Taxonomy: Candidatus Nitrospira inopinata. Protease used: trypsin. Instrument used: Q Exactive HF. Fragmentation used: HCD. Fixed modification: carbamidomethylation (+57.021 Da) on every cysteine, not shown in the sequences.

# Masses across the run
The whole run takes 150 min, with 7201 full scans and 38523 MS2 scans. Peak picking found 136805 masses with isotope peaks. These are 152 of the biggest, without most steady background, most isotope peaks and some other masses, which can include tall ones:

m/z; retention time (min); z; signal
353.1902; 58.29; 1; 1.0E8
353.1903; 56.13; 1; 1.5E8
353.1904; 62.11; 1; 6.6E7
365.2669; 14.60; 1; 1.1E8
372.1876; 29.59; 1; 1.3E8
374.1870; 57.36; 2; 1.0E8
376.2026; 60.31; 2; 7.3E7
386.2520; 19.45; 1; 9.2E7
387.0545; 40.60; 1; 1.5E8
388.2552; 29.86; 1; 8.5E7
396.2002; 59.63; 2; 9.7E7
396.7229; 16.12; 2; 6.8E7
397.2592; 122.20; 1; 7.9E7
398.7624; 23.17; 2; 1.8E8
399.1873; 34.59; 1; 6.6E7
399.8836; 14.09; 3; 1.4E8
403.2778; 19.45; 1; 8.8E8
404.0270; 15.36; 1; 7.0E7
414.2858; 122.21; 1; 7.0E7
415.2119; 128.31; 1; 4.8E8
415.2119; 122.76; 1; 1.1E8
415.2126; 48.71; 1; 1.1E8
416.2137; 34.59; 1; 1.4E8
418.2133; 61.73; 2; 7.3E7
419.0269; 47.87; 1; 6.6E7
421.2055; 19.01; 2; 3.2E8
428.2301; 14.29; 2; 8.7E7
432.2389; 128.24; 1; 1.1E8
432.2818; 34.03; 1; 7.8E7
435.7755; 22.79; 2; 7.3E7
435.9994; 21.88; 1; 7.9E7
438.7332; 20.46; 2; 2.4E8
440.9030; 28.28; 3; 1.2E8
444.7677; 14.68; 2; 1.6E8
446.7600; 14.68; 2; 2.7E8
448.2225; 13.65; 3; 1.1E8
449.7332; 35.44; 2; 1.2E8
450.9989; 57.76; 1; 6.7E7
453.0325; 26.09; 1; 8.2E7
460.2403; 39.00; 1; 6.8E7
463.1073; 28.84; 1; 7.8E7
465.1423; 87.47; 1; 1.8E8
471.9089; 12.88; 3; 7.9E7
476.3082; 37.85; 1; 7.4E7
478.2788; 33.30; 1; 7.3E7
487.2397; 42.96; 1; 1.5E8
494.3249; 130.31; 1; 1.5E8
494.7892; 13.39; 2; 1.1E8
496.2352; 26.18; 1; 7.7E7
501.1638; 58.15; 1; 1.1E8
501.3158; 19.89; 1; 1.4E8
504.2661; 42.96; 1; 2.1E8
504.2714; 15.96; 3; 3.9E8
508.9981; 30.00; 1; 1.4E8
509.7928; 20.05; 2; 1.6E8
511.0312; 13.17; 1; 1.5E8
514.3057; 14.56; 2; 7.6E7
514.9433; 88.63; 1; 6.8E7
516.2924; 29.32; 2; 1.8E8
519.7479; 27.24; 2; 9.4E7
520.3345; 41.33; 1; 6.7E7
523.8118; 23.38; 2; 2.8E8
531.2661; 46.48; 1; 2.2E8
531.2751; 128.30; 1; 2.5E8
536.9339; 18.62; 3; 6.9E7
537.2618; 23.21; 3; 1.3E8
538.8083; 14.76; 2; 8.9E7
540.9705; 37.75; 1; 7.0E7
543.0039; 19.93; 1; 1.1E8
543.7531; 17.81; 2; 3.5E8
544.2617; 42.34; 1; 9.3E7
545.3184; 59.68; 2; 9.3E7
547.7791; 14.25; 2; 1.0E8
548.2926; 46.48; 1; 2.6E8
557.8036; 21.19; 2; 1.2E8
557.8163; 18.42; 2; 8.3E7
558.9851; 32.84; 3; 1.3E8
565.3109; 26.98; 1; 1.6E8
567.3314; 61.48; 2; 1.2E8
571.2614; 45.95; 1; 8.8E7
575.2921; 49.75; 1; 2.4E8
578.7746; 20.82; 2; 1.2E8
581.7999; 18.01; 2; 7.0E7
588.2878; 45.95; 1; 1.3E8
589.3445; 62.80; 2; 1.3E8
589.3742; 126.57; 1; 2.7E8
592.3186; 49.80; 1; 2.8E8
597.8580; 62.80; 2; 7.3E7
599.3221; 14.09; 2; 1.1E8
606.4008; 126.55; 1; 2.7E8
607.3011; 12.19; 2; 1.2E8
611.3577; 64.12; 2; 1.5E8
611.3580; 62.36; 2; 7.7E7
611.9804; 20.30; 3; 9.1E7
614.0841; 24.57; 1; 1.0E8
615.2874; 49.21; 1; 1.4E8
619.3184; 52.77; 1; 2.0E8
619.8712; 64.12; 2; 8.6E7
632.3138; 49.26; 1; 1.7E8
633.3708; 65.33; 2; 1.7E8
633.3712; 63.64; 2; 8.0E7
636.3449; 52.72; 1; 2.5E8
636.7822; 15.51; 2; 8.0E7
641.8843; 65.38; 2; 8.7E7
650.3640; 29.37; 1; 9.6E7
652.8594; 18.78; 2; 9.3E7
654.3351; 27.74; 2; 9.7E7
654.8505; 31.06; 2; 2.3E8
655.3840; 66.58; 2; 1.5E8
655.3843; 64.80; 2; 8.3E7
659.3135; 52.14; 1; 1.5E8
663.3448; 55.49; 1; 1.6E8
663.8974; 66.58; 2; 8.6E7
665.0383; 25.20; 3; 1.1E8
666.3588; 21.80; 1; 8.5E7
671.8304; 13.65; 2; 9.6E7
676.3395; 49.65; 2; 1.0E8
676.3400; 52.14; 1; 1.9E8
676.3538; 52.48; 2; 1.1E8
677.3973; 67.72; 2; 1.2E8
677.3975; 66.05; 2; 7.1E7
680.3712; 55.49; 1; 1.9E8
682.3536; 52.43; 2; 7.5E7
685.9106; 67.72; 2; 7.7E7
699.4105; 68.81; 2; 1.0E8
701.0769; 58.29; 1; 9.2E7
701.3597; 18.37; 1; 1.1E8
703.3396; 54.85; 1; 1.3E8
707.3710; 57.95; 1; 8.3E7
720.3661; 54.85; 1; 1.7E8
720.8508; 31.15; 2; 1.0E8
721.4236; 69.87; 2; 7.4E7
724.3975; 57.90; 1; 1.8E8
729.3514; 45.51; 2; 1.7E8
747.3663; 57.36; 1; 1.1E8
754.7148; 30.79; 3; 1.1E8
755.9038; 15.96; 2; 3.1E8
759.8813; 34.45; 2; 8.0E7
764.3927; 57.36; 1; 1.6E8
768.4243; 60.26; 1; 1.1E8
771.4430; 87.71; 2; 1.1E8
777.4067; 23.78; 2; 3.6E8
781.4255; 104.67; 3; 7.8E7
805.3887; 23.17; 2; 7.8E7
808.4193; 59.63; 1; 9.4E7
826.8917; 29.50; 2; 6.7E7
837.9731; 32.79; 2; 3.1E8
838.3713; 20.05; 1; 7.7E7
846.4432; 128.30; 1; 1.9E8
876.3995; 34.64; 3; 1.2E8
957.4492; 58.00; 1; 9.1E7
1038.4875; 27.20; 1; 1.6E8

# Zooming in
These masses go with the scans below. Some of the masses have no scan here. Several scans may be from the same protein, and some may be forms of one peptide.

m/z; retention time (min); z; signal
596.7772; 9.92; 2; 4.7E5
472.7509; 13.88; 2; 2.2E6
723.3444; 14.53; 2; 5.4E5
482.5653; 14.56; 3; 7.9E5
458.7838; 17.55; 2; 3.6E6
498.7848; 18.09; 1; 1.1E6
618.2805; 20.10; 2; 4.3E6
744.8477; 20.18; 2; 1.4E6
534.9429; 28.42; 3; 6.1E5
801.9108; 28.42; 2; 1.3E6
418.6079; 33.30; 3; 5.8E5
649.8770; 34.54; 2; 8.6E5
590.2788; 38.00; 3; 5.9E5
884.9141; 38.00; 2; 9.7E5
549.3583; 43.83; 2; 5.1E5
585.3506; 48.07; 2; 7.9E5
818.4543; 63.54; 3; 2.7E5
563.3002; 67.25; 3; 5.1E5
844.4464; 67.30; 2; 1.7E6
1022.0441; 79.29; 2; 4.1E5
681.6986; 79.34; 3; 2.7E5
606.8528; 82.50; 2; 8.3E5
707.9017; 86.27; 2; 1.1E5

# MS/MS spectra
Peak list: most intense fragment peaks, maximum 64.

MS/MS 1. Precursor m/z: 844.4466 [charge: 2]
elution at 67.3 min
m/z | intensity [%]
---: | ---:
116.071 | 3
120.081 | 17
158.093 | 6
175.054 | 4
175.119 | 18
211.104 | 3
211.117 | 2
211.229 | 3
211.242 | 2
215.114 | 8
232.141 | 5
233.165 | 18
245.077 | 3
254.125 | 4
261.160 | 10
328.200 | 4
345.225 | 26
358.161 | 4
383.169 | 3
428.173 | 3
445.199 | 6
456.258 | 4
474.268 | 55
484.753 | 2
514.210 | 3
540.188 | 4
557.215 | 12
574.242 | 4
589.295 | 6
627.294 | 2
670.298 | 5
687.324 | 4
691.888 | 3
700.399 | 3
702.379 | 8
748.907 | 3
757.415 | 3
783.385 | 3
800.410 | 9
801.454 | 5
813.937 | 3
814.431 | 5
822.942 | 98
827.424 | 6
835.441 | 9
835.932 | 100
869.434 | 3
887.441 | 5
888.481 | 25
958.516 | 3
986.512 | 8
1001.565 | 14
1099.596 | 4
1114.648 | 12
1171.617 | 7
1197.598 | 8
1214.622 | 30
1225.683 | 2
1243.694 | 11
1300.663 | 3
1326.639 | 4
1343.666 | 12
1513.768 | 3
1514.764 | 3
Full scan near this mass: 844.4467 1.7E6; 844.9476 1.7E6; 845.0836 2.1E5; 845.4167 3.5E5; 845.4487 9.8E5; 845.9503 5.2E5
Likeliest peptide: [Carbamyl]-MNRELISVIDEIGR
P(correct): 0.90
Other contenders: none
Protein: Transcription termination/antitermination protein NusA (nusA, A0A0S4KVX4, Candidatus Nitrospira)
Assignments: [(175.119, "y1"), (232.141, "y2"), (345.225, "y3"), (474.268, "y4"), (589.295, "y5"), (702.379, "y6"), (801.454, "y7"), (888.481, "y8"), (1001.565, "y9"), (1114.648, "y10"), (1243.694, "y11"), (700.399, "y12^2"), (757.415, "y13^2"), (175.054, "b1"), (445.199, "b3"), (574.242, "b4"), (687.324, "b5"), (800.410, "b6"), (887.441, "b7"), (986.512, "b8"), (1099.596, "b9"), (1214.622, "b10"), (1343.666, "b11"), (1513.768, "b13"), (158.093, "y1-NH3"), (215.114, "y2-NH3"), (328.200, "y3-NH3"), (456.258, "y4-H2O"), (1225.683, "y11-H2O"), (691.888, "y12-NH3^2"), (748.907, "y13-NH3^2"), (428.173, "b3-NH3"), (557.215, "b4-NH3"), (670.298, "b5-NH3"), (783.385, "b6-NH3"), (869.434, "b7-H2O"), (484.753, "b8-H2O^2"), (1197.598, "b10-NH3"), (1326.639, "b11-NH3"), (958.516, "a8"), (835.441, "parent-H2O^2"), (835.932, "parent-NH3^2"), (245.077, "internal DE"), (358.161, "internal IDE"), (1514.764, "b13 isotope")]

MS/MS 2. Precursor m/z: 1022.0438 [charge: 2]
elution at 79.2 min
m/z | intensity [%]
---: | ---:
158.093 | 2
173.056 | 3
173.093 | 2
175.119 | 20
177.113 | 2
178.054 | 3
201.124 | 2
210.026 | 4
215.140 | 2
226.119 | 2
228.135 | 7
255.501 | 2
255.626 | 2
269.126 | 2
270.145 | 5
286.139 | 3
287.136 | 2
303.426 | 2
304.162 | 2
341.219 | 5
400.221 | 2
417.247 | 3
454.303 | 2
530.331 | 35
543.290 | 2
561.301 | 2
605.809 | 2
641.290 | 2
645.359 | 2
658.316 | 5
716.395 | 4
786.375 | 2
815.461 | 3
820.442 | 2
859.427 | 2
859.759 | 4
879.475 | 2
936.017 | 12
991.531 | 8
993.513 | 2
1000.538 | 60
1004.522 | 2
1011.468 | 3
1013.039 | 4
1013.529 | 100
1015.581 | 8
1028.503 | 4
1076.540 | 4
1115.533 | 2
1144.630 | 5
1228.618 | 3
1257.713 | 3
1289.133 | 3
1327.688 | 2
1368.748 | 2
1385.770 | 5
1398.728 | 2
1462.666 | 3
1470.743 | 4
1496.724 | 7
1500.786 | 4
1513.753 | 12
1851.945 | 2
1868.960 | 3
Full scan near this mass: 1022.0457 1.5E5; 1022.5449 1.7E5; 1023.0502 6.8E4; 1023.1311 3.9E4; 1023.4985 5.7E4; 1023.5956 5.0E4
Likeliest peptide: [Carbamyl]-ELTRDQLESLVADIIER
P(correct): 0.90
Other contenders: none
Protein: Chaperone protein DnaK (dnaK, A0A0S4KV16, Candidatus Nitrospira)
Assignments: [(175.119, "y1"), (304.162, "y2"), (417.247, "y3"), (530.331, "y4"), (645.359, "y5"), (716.395, "y6"), (815.461, "y7"), (1015.581, "y9"), (1144.630, "y10"), (1257.713, "y11"), (1385.770, "y12"), (1500.786, "y13"), (879.475, "y15^2"), (936.017, "y16^2"), (173.056, "b1"), (286.139, "b2"), (543.290, "b4"), (658.316, "b5"), (786.375, "b6"), (1028.503, "b8"), (1115.533, "b9"), (1228.618, "b10"), (1327.688, "b11"), (1398.728, "b12"), (1513.753, "b13"), (1868.960, "b16"), (158.093, "y1-NH3"), (287.136, "y2-NH3"), (400.221, "y3-NH3"), (1368.748, "y12-NH3"), (820.442, "y14-NH3^2"), (641.290, "b5-NH3"), (1011.468, "b8-NH3"), (605.809, "b10-H2O^2"), (1496.724, "b13-NH3"), (1851.945, "b16-NH3"), (1013.039, "parent-H2O^2"), (1013.529, "parent-NH3^2"), (201.124, "internal SL"), (215.140, "internal LT")]

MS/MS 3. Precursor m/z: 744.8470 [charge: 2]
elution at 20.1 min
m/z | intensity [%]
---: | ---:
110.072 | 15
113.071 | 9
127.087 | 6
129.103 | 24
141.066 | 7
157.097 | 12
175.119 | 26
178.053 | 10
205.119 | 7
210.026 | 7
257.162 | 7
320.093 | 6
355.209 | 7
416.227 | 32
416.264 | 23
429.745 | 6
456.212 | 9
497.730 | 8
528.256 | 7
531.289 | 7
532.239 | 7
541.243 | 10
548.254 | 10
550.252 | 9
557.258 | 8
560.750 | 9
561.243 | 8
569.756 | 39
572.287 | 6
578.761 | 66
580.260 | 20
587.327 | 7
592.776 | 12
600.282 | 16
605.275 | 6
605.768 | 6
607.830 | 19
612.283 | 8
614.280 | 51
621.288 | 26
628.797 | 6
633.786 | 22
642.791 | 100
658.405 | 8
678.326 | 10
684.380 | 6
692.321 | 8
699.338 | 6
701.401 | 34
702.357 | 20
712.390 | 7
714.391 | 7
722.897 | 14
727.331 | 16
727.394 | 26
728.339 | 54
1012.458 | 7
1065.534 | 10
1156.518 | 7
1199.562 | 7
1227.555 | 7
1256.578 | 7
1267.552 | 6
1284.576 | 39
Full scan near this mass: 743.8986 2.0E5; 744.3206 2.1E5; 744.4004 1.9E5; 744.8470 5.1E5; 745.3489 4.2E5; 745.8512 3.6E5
Likeliest peptide: [Carbamyl]-GEGHRFPSTSGAGVS
P(correct): 0.75
Other contenders: none
Protein: 4-diphosphocytidyl-2-C-methyl-D-erythritol kinase (ispE, A0A0S4KS95, Candidatus Nitrospira), if the peptide is right
Assignments: [(205.119, "y2"), (1065.534, "y11"), (580.260, "b5"), (727.331, "b6"), (456.212, "b8^2"), (1012.458, "b9"), (550.252, "b10^2"), (1156.518, "b11"), (578.761, "b11^2"), (1227.555, "b12"), (614.280, "b12^2"), (1284.576, "b13"), (642.791, "b13^2"), (692.321, "b14^2"), (497.730, "b9-H2O^2"), (541.243, "b10-H2O^2"), (569.756, "b11-H2O^2"), (605.275, "b12-H2O^2"), (605.768, "b12-NH3^2"), (1267.552, "b13-NH3"), (633.786, "b13-H2O^2"), (699.338, "a6"), (1199.562, "a12"), (1256.578, "a13"), (129.103, "internal GV-CO"), (157.097, "internal GV"), (110.072, "H immonium")]

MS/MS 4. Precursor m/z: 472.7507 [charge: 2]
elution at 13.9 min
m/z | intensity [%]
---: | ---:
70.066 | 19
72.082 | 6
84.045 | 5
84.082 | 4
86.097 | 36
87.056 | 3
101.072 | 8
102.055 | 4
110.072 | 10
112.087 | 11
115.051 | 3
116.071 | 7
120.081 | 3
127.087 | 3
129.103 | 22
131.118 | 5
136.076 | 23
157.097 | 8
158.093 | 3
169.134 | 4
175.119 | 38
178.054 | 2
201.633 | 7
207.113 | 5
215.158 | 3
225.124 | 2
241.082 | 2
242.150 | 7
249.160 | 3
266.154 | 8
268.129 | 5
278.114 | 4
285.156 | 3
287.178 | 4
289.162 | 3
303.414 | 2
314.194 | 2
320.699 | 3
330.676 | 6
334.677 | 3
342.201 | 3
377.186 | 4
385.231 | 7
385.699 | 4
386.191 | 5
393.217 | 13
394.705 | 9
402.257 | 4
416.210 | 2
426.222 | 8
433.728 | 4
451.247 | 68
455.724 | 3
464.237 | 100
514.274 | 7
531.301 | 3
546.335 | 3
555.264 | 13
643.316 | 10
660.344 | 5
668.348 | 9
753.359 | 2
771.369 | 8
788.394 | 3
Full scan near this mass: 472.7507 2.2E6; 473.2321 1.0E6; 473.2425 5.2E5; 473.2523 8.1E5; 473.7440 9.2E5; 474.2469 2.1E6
Likeliest peptide: [Carbamyl]-LQEEARR
P(correct): 0.90
Other contenders: none
Protein: Transcription termination/antitermination protein NusA (nusA, A0A0S4KVX4, Candidatus Nitrospira)
Assignments: [(175.119, "y1"), (402.257, "y3"), (531.301, "y4"), (266.154, "y4^2"), (660.344, "y5"), (330.676, "y5^2"), (394.705, "y6^2"), (157.097, "b1"), (285.156, "b2"), (158.093, "y1-NH3"), (314.194, "y2-NH3"), (385.231, "y3-NH3"), (514.274, "y4-NH3"), (643.316, "y5-NH3"), (771.369, "y6-NH3"), (386.191, "y6-NH3^2"), (268.129, "b2-NH3"), (753.359, "b6-NH3"), (129.103, "a1"), (464.237, "parent-NH3^2"), (84.045, "E-H2O immonium"), (86.097, "L/I immonium"), (101.072, "Q immonium"), (102.055, "E immonium"), (112.087, "R-NH3 immonium")]

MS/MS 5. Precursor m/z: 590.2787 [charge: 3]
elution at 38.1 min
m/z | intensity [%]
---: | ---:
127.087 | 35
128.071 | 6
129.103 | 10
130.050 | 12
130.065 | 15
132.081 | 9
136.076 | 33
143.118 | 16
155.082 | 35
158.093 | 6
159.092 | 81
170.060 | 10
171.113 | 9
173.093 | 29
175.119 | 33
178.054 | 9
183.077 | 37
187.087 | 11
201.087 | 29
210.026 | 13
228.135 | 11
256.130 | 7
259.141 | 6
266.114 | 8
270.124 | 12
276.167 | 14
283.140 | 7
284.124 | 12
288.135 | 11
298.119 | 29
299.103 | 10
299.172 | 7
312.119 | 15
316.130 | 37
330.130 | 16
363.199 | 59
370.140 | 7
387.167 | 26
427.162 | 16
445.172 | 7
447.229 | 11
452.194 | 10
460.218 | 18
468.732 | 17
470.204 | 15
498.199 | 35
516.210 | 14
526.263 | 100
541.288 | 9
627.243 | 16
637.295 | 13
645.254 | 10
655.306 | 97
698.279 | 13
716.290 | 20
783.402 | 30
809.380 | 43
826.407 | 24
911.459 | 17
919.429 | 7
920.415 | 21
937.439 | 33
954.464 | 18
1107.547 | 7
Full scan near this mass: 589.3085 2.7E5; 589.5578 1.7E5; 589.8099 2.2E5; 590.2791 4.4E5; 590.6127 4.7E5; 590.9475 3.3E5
Likeliest peptide: EAEWEAVQK[Carbamyl]EYSTR
P(correct): 0.90
Other contenders: none
Protein: Transcription termination/antitermination protein NusA (nusA, A0A0S4KVX4, Candidatus Nitrospira)
Assignments: [(175.119, "y1"), (276.167, "y2"), (363.199, "y3"), (526.263, "y4"), (655.306, "y5"), (826.407, "y6"), (954.464, "y7"), (201.087, "b2"), (330.130, "b3"), (516.210, "b4"), (645.254, "b5"), (716.290, "b6"), (158.093, "y1-NH3"), (259.141, "y2-NH3"), (637.295, "y5-H2O"), (809.380, "y6-NH3"), (937.439, "y7-NH3"), (468.732, "y7-H2O^2"), (1107.547, "y9-NH3"), (183.077, "b2-H2O"), (312.119, "b3-H2O"), (498.199, "b4-H2O"), (627.243, "b5-H2O"), (698.279, "b6-H2O"), (173.093, "a2"), (143.118, "internal AV-CO"), (171.113, "internal AV"), (228.135, "internal VQ"), (288.135, "internal EW-CO"), (298.119, "internal EW-H2O"), (299.172, "internal AVQ"), (316.130, "internal EW"), (387.167, "internal AEW"), (427.162, "internal EWE-H2O"), (445.172, "internal EWE"), (136.076, "Y immonium"), (159.092, "W immonium")]

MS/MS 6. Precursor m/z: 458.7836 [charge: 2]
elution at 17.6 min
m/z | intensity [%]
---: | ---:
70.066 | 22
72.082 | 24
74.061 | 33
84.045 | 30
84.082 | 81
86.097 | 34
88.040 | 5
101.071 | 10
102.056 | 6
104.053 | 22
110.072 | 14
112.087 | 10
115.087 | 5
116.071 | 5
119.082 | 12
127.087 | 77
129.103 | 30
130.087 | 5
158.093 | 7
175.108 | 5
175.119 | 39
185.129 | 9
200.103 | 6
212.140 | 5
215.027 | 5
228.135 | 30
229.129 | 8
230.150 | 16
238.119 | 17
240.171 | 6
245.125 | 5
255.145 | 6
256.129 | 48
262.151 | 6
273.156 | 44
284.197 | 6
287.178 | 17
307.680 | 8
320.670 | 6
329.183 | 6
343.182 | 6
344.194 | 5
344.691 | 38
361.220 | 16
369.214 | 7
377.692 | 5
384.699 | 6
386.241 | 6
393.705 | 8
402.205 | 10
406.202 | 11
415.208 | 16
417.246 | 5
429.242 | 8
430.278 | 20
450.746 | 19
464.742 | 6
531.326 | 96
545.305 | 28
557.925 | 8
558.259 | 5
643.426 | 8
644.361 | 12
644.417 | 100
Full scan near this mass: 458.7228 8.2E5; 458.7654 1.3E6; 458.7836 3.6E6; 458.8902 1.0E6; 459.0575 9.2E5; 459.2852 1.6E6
Likeliest peptide: TK[Carbamyl]IAVVSR
P(correct): 0.65
Other contenders: [Carbamyl]-TKIAVVSR (confidence 0.25)
Protein: Transcription termination/antitermination protein NusA (nusA, A0A0S4KVX4, Candidatus Nitrospira)
Assignments, taking the likeliest candidate: [(175.119, "y1"), (262.151, "y2"), (361.220, "y3"), (531.326, "y5"), (273.156, "b2"), (386.241, "b3"), (158.093, "y1-NH3"), (245.125, "y2-NH3"), (344.194, "y3-NH3"), (255.145, "b2-H2O"), (256.129, "b2-NH3"), (369.214, "b3-NH3"), (74.061, "a1"), (185.129, "internal IA"), (284.197, "internal IAV"), (72.082, "V immonium"), (86.097, "L/I immonium"), (112.087, "R-NH3 immonium")]

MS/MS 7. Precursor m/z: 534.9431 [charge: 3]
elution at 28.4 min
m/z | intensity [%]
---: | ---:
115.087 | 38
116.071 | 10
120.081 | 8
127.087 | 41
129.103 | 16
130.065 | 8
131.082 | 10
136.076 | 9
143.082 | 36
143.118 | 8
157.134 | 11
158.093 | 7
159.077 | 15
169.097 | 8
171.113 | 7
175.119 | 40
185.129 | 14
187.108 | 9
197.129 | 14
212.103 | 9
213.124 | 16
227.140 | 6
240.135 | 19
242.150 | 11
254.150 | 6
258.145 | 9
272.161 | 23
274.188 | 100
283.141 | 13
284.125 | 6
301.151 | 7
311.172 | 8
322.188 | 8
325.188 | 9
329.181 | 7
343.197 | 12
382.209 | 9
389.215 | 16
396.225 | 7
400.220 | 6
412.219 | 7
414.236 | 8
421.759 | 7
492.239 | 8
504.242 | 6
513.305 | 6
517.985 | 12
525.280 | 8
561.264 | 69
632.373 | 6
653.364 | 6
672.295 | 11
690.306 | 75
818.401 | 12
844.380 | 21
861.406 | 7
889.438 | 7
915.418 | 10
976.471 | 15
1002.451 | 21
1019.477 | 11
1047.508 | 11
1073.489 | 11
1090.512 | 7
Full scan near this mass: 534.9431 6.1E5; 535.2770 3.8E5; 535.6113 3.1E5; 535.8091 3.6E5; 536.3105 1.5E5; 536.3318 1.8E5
Likeliest peptide: AAVSALASAK[Carbamyl]EGDDVR
P(correct): 0.90
Other contenders: none
Protein: Chaperone protein DnaK (dnaK, A0A0S4KV16, Candidatus Nitrospira)
Assignments: [(175.119, "y1"), (274.188, "y2"), (389.215, "y3"), (504.242, "y4"), (561.264, "y5"), (690.306, "y6"), (861.406, "y7"), (1019.477, "y9"), (1090.512, "y10"), (143.082, "b2"), (242.150, "b3"), (329.181, "b4"), (400.220, "b5"), (513.305, "b6"), (158.093, "y1-NH3"), (672.295, "y6-H2O"), (844.380, "y7-NH3"), (915.418, "y8-NH3"), (1002.451, "y9-NH3"), (1073.489, "y10-NH3"), (311.172, "b4-H2O"), (382.209, "b5-H2O"), (653.364, "b8-H2O"), (115.087, "a2"), (131.082, "internal SA-CO"), (143.118, "internal AV-CO"), (157.134, "internal AL-CO"), (159.077, "internal SA"), (169.097, "internal VS-H2O"), (171.113, "internal AV"), (185.129, "internal AL"), (187.108, "internal VS"), (240.135, "internal AVS-H2O"), (254.150, "internal SAL-H2O"), (258.145, "internal AVS"), (272.161, "internal SAL"), (283.141, "internal K[Carbamyl]E-H2O"), (301.151, "internal K[Carbamyl]E"), (343.197, "internal SALA")]

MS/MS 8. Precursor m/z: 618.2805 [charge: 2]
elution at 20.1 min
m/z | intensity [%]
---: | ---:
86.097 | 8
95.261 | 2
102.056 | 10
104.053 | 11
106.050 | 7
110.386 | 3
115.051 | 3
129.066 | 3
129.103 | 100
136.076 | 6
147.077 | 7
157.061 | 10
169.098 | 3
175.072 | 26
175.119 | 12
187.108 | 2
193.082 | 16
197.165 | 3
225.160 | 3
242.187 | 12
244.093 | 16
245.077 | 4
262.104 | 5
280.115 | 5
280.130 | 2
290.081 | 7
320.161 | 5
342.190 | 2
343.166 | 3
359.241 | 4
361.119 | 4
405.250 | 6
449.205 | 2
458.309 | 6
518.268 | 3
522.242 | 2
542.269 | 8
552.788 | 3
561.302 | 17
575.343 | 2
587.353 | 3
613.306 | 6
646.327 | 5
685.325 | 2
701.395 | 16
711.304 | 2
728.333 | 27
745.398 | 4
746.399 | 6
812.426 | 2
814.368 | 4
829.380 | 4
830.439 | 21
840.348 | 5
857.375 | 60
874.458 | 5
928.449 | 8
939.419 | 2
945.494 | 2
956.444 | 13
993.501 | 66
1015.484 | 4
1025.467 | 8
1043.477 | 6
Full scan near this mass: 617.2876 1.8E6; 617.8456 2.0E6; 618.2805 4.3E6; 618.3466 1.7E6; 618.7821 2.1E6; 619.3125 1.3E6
Likeliest peptide: [Carbamyl]-AARAEADEVSSS
P(correct): 0.80
Other contenders: none
Protein: Transcription termination/antitermination protein NusA (nusA, A0A0S4KVX4, Candidatus Nitrospira), if the peptide is right
Assignments: [(106.050, "y1"), (193.082, "y2"), (280.115, "y3"), (115.051, "b1"), (342.190, "b3"), (542.269, "b5"), (613.306, "b6"), (728.333, "b7"), (857.375, "b8"), (956.444, "b9"), (1043.477, "b10"), (522.242, "b10^2"), (175.072, "y2-H2O"), (262.104, "y3-H2O"), (711.304, "b7-NH3"), (840.348, "b8-NH3"), (939.419, "b9-NH3"), (1025.467, "b10-H2O"), (829.380, "a8"), (928.449, "a9"), (1015.484, "a10"), (102.056, "E immonium")]

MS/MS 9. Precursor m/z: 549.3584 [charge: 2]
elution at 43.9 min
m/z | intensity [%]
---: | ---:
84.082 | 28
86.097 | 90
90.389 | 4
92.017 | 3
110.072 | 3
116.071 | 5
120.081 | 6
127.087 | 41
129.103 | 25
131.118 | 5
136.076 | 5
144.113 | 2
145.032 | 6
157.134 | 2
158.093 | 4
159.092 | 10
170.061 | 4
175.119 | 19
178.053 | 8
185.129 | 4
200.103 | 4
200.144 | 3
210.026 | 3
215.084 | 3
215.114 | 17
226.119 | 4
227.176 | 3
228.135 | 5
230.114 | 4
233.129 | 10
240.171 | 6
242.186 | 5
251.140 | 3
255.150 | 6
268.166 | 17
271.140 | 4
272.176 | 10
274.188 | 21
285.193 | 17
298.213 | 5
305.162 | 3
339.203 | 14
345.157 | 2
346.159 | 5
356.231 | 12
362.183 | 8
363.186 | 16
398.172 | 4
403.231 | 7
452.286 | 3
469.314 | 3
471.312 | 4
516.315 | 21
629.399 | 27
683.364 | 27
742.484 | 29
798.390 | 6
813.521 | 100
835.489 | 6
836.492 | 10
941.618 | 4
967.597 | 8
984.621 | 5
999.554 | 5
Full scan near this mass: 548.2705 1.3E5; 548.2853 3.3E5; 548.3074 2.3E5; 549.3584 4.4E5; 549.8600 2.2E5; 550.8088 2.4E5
Likeliest peptide: IK[Carbamyl]ALLLEVR
P(correct): 0.65
Other contenders: [Carbamyl]-IKALLLEVR (confidence 0.20)
Protein: Transcription termination/antitermination protein NusA (nusA, A0A0S4KVX4, Candidatus Nitrospira)
Assignments, taking the likeliest candidate: [(175.119, "y1"), (274.188, "y2"), (403.231, "y3"), (516.315, "y4"), (629.399, "y5"), (742.484, "y6"), (813.521, "y7"), (984.621, "y8"), (285.193, "b2"), (356.231, "b3"), (469.314, "b4"), (158.093, "y1-NH3"), (967.597, "y8-NH3"), (268.166, "b2-NH3"), (339.203, "b3-NH3"), (452.286, "b4-NH3"), (157.134, "internal AL-CO"), (185.129, "internal AL"), (227.176, "internal LL"), (298.213, "internal ALL"), (86.097, "L/I immonium")]

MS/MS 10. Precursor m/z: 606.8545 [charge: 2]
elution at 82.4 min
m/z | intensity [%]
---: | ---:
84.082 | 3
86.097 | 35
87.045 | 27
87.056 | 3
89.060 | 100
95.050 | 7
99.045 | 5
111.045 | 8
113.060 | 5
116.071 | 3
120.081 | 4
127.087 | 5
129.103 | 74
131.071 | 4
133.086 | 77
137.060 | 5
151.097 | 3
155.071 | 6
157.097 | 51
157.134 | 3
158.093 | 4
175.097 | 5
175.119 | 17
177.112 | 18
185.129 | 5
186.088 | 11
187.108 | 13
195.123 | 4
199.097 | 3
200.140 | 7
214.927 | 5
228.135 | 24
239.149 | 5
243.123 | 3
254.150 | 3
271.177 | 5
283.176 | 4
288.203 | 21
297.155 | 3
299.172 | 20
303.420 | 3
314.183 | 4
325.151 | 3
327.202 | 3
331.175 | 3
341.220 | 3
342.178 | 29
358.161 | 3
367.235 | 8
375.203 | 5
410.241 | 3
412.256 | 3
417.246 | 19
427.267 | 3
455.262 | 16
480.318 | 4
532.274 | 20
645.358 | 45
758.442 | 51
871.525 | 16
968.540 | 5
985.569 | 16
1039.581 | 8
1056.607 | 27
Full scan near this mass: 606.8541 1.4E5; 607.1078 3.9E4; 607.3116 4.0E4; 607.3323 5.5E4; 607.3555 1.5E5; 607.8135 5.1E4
Likeliest peptide: [Carbamyl]-IANLLLDEIR
P(correct): 0.90
Other contenders: none
Protein: Chaperone protein DnaK (dnaK, A0A0S4KV16, Candidatus Nitrospira)
Assignments: [(175.119, "y1"), (288.203, "y2"), (417.246, "y3"), (532.274, "y4"), (645.358, "y5"), (758.442, "y6"), (871.525, "y7"), (985.569, "y8"), (1056.607, "y9"), (157.097, "b1"), (228.135, "b2"), (342.178, "b3"), (455.262, "b4"), (158.093, "y1-NH3"), (271.177, "y2-NH3"), (968.540, "y8-NH3"), (1039.581, "y9-NH3"), (325.151, "b3-NH3"), (129.103, "a1"), (200.140, "a2"), (314.183, "a3"), (427.267, "a4"), (186.088, "internal AN"), (299.172, "internal ANL"), (341.220, "internal NLL"), (358.161, "internal LDE"), (412.256, "internal ANLL"), (86.097, "L/I immonium"), (87.056, "N immonium")]

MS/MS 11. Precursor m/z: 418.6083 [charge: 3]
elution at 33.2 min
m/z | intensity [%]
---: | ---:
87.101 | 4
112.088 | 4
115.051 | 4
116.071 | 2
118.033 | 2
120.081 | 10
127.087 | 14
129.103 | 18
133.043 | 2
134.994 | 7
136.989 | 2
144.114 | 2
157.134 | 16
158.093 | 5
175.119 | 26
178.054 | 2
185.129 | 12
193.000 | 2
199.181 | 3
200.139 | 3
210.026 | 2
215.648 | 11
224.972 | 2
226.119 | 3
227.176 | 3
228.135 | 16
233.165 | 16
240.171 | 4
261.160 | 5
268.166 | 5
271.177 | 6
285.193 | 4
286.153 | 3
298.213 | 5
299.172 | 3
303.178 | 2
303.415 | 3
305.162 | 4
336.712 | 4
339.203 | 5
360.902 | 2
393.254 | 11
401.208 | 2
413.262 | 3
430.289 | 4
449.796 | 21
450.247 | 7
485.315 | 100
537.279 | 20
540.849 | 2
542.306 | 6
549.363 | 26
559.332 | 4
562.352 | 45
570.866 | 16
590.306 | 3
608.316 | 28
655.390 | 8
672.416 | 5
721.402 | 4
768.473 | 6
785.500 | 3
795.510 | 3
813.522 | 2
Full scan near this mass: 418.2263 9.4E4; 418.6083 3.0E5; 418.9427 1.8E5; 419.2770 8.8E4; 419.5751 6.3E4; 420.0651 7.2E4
Likeliest peptide: IK[Carbamyl]ALLLEVRR
P(correct): 0.65
Other contenders: [Carbamyl]-IKALLLEVRR (confidence 0.20)
Protein: Transcription termination/antitermination protein NusA (nusA, A0A0S4KVX4, Candidatus Nitrospira)
Assignments, taking the likeliest candidate: [(175.119, "y1"), (430.289, "y3"), (215.648, "y3^2"), (559.332, "y4"), (672.416, "y5"), (336.712, "y5^2"), (785.500, "y6"), (393.254, "y6^2"), (449.796, "y7^2"), (485.315, "y8^2"), (570.866, "y9^2"), (285.193, "b2"), (158.093, "y1-NH3"), (413.262, "y3-NH3"), (542.306, "y4-NH3"), (655.390, "y5-NH3"), (768.473, "y6-NH3"), (562.352, "y9-NH3^2"), (268.166, "b2-NH3"), (339.203, "b3-NH3"), (157.134, "internal AL-CO"), (185.129, "internal AL"), (199.181, "internal LL-CO"), (227.176, "internal LL"), (298.213, "internal ALL"), (112.088, "R-NH3 immonium")]

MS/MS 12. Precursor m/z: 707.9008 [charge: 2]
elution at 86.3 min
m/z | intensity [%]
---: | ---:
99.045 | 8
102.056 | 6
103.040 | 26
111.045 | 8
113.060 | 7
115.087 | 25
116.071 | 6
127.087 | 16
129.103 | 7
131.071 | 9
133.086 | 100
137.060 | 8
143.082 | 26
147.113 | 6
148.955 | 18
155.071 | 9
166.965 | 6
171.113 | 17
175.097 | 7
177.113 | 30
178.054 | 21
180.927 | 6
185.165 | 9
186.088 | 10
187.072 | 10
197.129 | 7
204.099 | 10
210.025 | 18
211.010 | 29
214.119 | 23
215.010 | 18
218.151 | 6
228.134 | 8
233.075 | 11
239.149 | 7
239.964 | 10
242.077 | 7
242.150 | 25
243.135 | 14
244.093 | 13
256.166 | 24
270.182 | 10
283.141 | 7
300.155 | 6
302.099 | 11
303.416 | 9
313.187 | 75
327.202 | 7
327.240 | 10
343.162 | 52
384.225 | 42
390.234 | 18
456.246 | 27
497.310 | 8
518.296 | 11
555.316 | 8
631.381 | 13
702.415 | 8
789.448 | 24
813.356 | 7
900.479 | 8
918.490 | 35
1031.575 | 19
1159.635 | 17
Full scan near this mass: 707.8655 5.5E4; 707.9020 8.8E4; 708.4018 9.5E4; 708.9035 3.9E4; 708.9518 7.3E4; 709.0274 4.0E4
Likeliest peptide: [Carbamyl]-VIGAIESALQTAAK
P(correct): 0.90
Other contenders: none
Protein: Transcription termination/antitermination protein NusA (nusA, A0A0S4KVX4, Candidatus Nitrospira)
Assignments: [(147.113, "y1"), (218.151, "y2"), (390.234, "y4"), (518.296, "y5"), (631.381, "y6"), (702.415, "y7"), (789.448, "y8"), (918.490, "y9"), (1031.575, "y10"), (1159.635, "y12"), (143.082, "b1"), (256.166, "b2"), (313.187, "b3"), (384.225, "b4"), (497.310, "b5"), (129.103, "y1-H2O"), (900.479, "y9-H2O"), (115.087, "a1"), (242.150, "internal IGA"), (102.056, "E immonium")]

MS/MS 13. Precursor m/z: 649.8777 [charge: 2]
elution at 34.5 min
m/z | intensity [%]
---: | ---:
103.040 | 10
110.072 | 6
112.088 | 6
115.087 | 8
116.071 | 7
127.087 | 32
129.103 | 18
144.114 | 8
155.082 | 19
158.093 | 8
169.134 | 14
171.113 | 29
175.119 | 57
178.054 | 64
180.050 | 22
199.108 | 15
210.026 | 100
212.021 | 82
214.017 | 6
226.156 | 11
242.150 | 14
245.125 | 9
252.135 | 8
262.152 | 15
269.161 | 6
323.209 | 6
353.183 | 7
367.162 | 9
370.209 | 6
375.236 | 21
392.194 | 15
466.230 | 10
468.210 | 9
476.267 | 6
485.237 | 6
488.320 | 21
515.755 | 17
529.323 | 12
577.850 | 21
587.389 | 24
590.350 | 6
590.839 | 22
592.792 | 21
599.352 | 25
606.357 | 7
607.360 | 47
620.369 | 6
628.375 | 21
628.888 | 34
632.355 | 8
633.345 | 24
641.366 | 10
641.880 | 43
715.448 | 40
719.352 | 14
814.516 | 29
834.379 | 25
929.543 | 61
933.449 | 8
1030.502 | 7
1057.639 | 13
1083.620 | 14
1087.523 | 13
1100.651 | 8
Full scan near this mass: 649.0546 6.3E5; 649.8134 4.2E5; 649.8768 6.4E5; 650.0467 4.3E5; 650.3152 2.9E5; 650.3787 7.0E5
Likeliest peptide: [Carbamyl]-TPKDVQVILSR
P(correct): 0.50
Other contenders: TPK[Carbamyl]DVQVILSR (confidence 0.35)
Protein: Transcription termination/antitermination protein NusA (nusA, A0A0S4KVX4, Candidatus Nitrospira)
Assignments, taking the likeliest candidate: [(175.119, "y1"), (262.152, "y2"), (375.236, "y3"), (488.320, "y4"), (587.389, "y5"), (715.448, "y6"), (814.516, "y7"), (929.543, "y8"), (1057.639, "y9"), (529.323, "y9^2"), (577.850, "y10^2"), (370.209, "b3"), (485.237, "b4"), (158.093, "y1-NH3"), (245.125, "y2-NH3"), (353.183, "b3-NH3"), (468.210, "b4-NH3"), (641.366, "parent-NH3^2"), (112.088, "R-NH3 immonium")]

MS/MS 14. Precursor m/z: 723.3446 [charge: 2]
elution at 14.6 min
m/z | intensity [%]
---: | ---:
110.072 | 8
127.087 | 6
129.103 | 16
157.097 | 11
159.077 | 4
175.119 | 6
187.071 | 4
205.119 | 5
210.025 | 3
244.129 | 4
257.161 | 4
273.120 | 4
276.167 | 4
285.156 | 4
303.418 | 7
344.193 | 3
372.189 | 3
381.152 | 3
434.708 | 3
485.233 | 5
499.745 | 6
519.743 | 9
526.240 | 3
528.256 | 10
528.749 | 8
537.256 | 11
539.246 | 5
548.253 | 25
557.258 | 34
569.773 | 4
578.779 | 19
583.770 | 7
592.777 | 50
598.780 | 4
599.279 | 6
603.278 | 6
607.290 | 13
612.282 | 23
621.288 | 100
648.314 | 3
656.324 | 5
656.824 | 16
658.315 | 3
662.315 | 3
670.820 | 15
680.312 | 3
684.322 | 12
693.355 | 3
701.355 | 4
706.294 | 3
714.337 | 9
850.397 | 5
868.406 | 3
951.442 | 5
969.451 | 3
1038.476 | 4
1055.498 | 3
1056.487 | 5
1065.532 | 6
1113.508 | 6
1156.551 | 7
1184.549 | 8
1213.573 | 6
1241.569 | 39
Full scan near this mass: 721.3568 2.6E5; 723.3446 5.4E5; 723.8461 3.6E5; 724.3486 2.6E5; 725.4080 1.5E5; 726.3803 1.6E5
Likeliest peptide: GEGHRFPSTSGAGVS
P(correct): 0.99
Other contenders: none
Protein: 4-diphosphocytidyl-2-C-methyl-D-erythritol kinase (ispE, A0A0S4KS95, Candidatus Nitrospira)
Assignments: [(205.119, "y2"), (1065.532, "y11"), (187.071, "b2"), (381.152, "b4"), (537.256, "b5"), (684.322, "b6"), (868.406, "b8"), (434.708, "b8^2"), (969.451, "b9"), (485.233, "b9^2"), (1056.487, "b10"), (528.749, "b10^2"), (1113.508, "b11"), (557.258, "b11^2"), (1184.549, "b12"), (592.777, "b12^2"), (1241.569, "b13"), (621.288, "b13^2"), (670.820, "b14^2"), (244.129, "y3-H2O"), (372.189, "y5-H2O"), (850.397, "b8-H2O"), (951.442, "b9-H2O"), (1038.476, "b10-H2O"), (519.743, "b10-H2O^2"), (548.253, "b11-H2O^2"), (583.770, "b12-H2O^2"), (612.282, "b13-H2O^2"), (662.315, "b14-NH3^2"), (159.077, "a2"), (656.324, "a6"), (1156.551, "a12"), (1213.573, "a13"), (714.337, "parent-H2O^2"), (129.103, "internal GV-CO"), (157.097, "internal GV"), (273.120, "internal SGAG"), (285.156, "internal GAGV"), (110.072, "H immonium")]

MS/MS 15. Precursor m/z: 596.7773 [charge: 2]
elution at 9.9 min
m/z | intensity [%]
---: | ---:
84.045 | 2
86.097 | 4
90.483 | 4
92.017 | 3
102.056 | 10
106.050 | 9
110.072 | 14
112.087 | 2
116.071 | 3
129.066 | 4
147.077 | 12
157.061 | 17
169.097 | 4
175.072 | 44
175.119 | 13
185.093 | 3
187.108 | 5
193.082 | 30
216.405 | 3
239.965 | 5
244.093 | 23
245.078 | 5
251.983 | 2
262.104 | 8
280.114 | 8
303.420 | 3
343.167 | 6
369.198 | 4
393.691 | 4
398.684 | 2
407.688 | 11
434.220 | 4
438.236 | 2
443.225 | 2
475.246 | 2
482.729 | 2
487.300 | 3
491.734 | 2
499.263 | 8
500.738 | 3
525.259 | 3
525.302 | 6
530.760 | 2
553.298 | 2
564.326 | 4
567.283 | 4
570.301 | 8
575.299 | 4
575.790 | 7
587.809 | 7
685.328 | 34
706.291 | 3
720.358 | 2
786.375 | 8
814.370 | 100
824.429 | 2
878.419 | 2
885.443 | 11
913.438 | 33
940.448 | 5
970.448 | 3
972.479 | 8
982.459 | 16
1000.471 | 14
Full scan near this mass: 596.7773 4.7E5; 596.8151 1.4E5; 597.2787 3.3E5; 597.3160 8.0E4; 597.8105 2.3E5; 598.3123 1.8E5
Likeliest peptide: AARAEADEVSSS
P(correct): 0.95
Other contenders: none
Protein: Transcription termination/antitermination protein NusA (nusA, A0A0S4KVX4, Candidatus Nitrospira)
Assignments: [(106.050, "y1"), (193.082, "y2"), (280.114, "y3"), (499.263, "b5"), (570.301, "b6"), (685.328, "b7"), (343.167, "b7^2"), (814.370, "b8"), (407.688, "b8^2"), (913.438, "b9"), (1000.471, "b10"), (500.738, "b10^2"), (175.072, "y2-H2O"), (262.104, "y3-H2O"), (398.684, "b8-H2O^2"), (982.459, "b10-H2O"), (491.734, "b10-H2O^2"), (786.375, "a8"), (885.443, "a9"), (972.479, "a10"), (169.097, "internal VS-H2O"), (187.108, "internal VS"), (245.078, "internal DE"), (84.045, "E-H2O immonium"), (102.056, "E immonium"), (112.087, "R-NH3 immonium")]

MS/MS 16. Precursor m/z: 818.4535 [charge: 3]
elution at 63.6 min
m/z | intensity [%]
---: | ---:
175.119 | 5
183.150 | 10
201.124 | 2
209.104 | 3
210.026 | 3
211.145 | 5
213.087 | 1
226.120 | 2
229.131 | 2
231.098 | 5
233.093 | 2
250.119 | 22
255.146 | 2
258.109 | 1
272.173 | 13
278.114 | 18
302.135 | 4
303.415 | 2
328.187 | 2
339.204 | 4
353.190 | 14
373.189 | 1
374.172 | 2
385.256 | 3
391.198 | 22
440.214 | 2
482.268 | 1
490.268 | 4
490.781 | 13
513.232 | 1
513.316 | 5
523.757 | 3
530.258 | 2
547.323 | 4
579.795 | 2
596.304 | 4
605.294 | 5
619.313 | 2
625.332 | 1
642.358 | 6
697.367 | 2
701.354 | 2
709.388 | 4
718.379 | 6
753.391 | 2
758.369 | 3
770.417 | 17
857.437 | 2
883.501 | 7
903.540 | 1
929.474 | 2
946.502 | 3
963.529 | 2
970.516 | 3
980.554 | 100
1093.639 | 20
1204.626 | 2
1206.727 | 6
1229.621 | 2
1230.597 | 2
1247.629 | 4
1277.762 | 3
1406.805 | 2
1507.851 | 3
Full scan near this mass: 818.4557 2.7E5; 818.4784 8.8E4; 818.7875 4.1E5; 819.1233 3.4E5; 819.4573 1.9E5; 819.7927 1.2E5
Likeliest peptide: NYIVDIGK[Carbamyl]TEAILPIQEQIPR
P(correct): 0.90
Other contenders: none
Protein: Transcription termination/antitermination protein NusA (nusA, A0A0S4KVX4, Candidatus Nitrospira)
Assignments: [(175.119, "y1"), (272.173, "y2"), (385.256, "y3"), (513.316, "y4"), (642.358, "y5"), (770.417, "y6"), (883.501, "y7"), (980.554, "y8"), (490.781, "y8^2"), (1093.639, "y9"), (547.323, "y9^2"), (1206.727, "y10"), (1277.762, "y11"), (1406.805, "y12"), (1507.851, "y13"), (278.114, "b2"), (391.198, "b3"), (490.268, "b4"), (605.294, "b5"), (718.379, "b6"), (946.502, "b8"), (1247.629, "b11"), (255.146, "y2-NH3"), (625.332, "y5-NH3"), (753.391, "y6-NH3"), (963.529, "y8-NH3"), (482.268, "y8-NH3^2"), (373.189, "b3-H2O"), (374.172, "b3-NH3"), (701.354, "b6-NH3"), (758.369, "b7-NH3"), (929.474, "b8-NH3"), (579.795, "b10-H2O^2"), (1229.621, "b11-H2O"), (1230.597, "b11-NH3"), (250.119, "a2"), (183.150, "internal LP-CO"), (211.145, "internal LP"), (213.087, "internal TE-H2O"), (229.131, "internal GK[Carbamyl]"), (231.098, "internal TE"), (258.109, "internal QE"), (302.135, "internal TEA"), (328.187, "internal IVD"), (339.204, "internal PIQ"), (596.304, "internal PIQEQ"), (709.388, "internal PIQEQI")]

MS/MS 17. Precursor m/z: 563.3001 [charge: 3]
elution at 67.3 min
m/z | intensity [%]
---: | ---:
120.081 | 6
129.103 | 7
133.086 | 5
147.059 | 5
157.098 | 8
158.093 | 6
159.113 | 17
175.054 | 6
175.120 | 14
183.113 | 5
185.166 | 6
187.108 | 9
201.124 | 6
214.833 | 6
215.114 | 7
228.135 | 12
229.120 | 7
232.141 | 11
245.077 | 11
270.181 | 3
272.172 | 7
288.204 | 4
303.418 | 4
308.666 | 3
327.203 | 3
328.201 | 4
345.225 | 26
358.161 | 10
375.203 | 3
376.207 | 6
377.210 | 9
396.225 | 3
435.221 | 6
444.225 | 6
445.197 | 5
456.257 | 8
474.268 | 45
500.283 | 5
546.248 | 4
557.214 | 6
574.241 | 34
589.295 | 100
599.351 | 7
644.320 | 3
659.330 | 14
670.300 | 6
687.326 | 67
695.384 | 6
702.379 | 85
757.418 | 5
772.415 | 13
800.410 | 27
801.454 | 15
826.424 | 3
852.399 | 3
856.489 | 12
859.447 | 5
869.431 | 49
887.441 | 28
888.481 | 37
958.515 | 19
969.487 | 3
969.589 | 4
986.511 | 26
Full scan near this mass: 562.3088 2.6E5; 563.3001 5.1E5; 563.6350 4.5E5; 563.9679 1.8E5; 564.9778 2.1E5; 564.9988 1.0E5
The same neutral mass as scan 1, in a different charge state and at about the same time. The peaks in common include that scan's y2, y3, y4, y5, y6, y7, y8 and y13^2.
Likeliest peptide: [Carbamyl]-MNRELISVIDEIGR
P(correct): 0.90
Other contenders: none
Protein: Transcription termination/antitermination protein NusA (nusA, A0A0S4KVX4, Candidatus Nitrospira)
Assignments: [(175.120, "y1"), (232.141, "y2"), (345.225, "y3"), (474.268, "y4"), (589.295, "y5"), (702.379, "y6"), (801.454, "y7"), (888.481, "y8"), (757.418, "y13^2"), (175.054, "b1"), (445.197, "b3"), (574.241, "b4"), (687.326, "b5"), (800.410, "b6"), (887.441, "b7"), (444.225, "b7^2"), (986.511, "b8"), (158.093, "y1-NH3"), (215.114, "y2-NH3"), (328.201, "y3-NH3"), (456.257, "y4-H2O"), (557.214, "b4-NH3"), (670.300, "b5-NH3"), (869.431, "b7-H2O"), (435.221, "b7-H2O^2"), (969.487, "b8-NH3"), (147.059, "a1"), (546.248, "a4"), (659.330, "a5"), (772.415, "a6"), (859.447, "a7"), (958.515, "a8"), (159.113, "internal SV-CO"), (183.113, "internal IS-H2O"), (187.108, "internal SV"), (201.124, "internal IS"), (229.120, "internal ID"), (245.077, "internal DE"), (358.161, "internal IDE")]

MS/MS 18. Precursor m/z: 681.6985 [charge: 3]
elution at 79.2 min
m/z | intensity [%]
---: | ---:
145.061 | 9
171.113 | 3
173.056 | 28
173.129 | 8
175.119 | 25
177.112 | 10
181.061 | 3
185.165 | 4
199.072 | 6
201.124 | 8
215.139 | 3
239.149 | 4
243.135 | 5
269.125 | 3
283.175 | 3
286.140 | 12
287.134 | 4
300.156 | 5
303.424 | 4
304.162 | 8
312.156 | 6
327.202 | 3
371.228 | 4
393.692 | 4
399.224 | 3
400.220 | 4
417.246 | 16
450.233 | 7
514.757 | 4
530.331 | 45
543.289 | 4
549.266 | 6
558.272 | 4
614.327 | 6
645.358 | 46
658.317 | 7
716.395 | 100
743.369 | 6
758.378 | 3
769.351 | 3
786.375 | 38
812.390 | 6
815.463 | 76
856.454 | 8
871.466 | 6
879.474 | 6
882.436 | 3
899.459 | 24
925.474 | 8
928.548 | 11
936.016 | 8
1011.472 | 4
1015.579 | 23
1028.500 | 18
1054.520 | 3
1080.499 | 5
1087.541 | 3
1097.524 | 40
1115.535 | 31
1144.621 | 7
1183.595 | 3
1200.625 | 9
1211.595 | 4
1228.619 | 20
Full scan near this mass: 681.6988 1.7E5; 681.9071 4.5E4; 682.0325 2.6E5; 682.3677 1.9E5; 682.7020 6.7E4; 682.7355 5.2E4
Same neutral mass as scan 2, at another charge and at about the same time. Recurring here: scan 2's y4, y5, y6, y7, y9, y10, y15^2 and y16^2.
Likeliest peptide: [Carbamyl]-ELTRDQLESLVADIIER
P(correct): 0.90
Other contenders: none
Protein: Chaperone protein DnaK (dnaK, A0A0S4KV16, Candidatus Nitrospira)
Assignments: [(175.119, "y1"), (304.162, "y2"), (417.246, "y3"), (530.331, "y4"), (645.358, "y5"), (716.395, "y6"), (815.463, "y7"), (928.548, "y8"), (1015.579, "y9"), (1144.621, "y10"), (879.474, "y15^2"), (936.016, "y16^2"), (173.056, "b1"), (286.140, "b2"), (543.289, "b4"), (658.317, "b5"), (786.375, "b6"), (393.692, "b6^2"), (899.459, "b7"), (450.233, "b7^2"), (1028.500, "b8"), (514.757, "b8^2"), (1115.535, "b9"), (558.272, "b9^2"), (1228.619, "b10"), (287.134, "y2-NH3"), (400.220, "y3-NH3"), (769.351, "b6-NH3"), (882.436, "b7-NH3"), (1011.472, "b8-NH3"), (1097.524, "b9-H2O"), (549.266, "b9-H2O^2"), (1211.595, "b10-NH3"), (145.061, "a1"), (758.378, "a6"), (871.466, "a7"), (1087.541, "a9"), (1200.625, "a10"), (171.113, "internal VA"), (173.129, "internal SL-CO"), (201.124, "internal SL"), (215.139, "internal LT"), (243.135, "internal LE"), (300.156, "internal ADI"), (371.228, "internal SLVA"), (399.224, "internal LVAD")]

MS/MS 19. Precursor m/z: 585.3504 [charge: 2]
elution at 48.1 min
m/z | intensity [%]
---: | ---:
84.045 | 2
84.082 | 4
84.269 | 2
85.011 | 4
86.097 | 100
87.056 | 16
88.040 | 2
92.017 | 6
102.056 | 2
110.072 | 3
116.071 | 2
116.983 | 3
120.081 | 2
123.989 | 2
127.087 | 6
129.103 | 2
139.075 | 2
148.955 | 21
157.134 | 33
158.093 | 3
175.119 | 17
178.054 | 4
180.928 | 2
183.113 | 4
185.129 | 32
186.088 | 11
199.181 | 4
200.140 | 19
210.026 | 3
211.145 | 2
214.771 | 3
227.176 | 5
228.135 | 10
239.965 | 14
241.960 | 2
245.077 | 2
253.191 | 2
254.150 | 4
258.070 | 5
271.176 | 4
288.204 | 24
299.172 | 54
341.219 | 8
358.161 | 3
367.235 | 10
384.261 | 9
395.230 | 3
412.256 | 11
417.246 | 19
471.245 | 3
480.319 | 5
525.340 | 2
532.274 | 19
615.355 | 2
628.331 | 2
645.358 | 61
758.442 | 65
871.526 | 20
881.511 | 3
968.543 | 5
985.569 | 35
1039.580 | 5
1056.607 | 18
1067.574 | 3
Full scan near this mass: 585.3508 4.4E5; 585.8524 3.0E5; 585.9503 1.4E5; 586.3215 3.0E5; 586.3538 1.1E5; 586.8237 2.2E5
Relative to scan 10, the neutral mass is about 43.01 Da lighter. The peaks in common include scan 10's y2, y3, y4, y5, y6, y7, y8 and y9. Shifted by that mass: scan 10's b2 to 185.129, b3 to 299.172, b4 to 412.256.
Likeliest peptide: IANLLLDEIR
P(correct): 0.99
Other contenders: none
Protein: Chaperone protein DnaK (dnaK, A0A0S4KV16, Candidatus Nitrospira)
Assignments: [(175.119, "y1"), (288.204, "y2"), (417.246, "y3"), (532.274, "y4"), (645.358, "y5"), (758.442, "y6"), (871.526, "y7"), (985.569, "y8"), (1056.607, "y9"), (185.129, "b2"), (299.172, "b3"), (412.256, "b4"), (525.340, "b5"), (158.093, "y1-NH3"), (628.331, "y5-NH3"), (968.543, "y8-NH3"), (1039.580, "y9-NH3"), (395.230, "b4-NH3"), (157.134, "a2"), (271.176, "a3"), (384.261, "a4"), (186.088, "internal AN"), (199.181, "internal LL-CO"), (200.140, "internal NL-CO"), (227.176, "internal LL"), (228.135, "internal NL"), (245.077, "internal DE"), (341.219, "internal NLL"), (358.161, "internal LDE"), (471.245, "internal LLDE"), (84.045, "E-H2O immonium"), (86.097, "L/I immonium"), (87.056, "N immonium"), (88.040, "D immonium"), (102.056, "E immonium")]

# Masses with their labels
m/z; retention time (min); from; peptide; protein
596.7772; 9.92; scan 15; AARAEADEVSSS; nusA
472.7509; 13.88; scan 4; [Carbamyl]-LQEEARR; nusA
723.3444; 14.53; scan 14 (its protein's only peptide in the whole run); GEGHRFPSTSGAGVS; ispE (rests on one peptide)
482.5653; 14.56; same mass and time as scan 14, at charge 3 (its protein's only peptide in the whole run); GEGHRFPSTSGAGVS; ispE (rests on one peptide)
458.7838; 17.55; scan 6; TK[Carbamyl]IAVVSR (site uncertain); nusA
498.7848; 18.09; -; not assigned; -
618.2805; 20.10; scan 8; [Carbamyl]-AARAEADEVSSS (uncertain); nusA, if the peptide is right
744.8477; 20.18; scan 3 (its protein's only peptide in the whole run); [Carbamyl]-GEGHRFPSTSGAGVS (uncertain); ispE, if the peptide is right (rests on one peptide)
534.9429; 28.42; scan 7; AAVSALASAK[Carbamyl]EGDDVR; dnaK
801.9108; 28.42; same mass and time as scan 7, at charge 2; AAVSALASAK[Carbamyl]EGDDVR; dnaK
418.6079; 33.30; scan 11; IK[Carbamyl]ALLLEVRR (site uncertain); nusA
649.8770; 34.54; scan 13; [Carbamyl]-TPKDVQVILSR (site uncertain); nusA
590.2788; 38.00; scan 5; EAEWEAVQK[Carbamyl]EYSTR; nusA
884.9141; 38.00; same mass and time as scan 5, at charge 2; EAEWEAVQK[Carbamyl]EYSTR; nusA
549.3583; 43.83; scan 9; IK[Carbamyl]ALLLEVR (site uncertain); nusA
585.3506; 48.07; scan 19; IANLLLDEIR; dnaK
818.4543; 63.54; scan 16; NYIVDIGK[Carbamyl]TEAILPIQEQIPR; nusA
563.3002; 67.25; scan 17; [Carbamyl]-MNRELISVIDEIGR; nusA
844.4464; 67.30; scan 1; [Carbamyl]-MNRELISVIDEIGR; nusA
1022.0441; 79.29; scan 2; [Carbamyl]-ELTRDQLESLVADIIER; dnaK
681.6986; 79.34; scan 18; [Carbamyl]-ELTRDQLESLVADIIER; dnaK
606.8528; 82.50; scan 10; [Carbamyl]-IANLLLDEIR; dnaK
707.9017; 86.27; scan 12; [Carbamyl]-VIGAIESALQTAAK; nusA

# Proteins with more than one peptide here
- Scans 1, 4, 5, 6, 9, 11, 12, 13, 15, 16 and 17: 10 peptides of Transcription termination/antitermination protein NusA (nusA, A0A0S4KVX4, Candidatus Nitrospira). These scans cover residues 1-14, 23-36, 120-133, 149-169, 178-198, 233-240 and 367-385 of its 385 residues. Scan 8 may belong here too.
- Scans 2, 7, 10, 18 and 19: 3 peptides of Chaperone protein DnaK (dnaK, A0A0S4KV16, Candidatus Nitrospira). These scans cover residues 230-239, 289-305 and 556-571 of its 609 residues.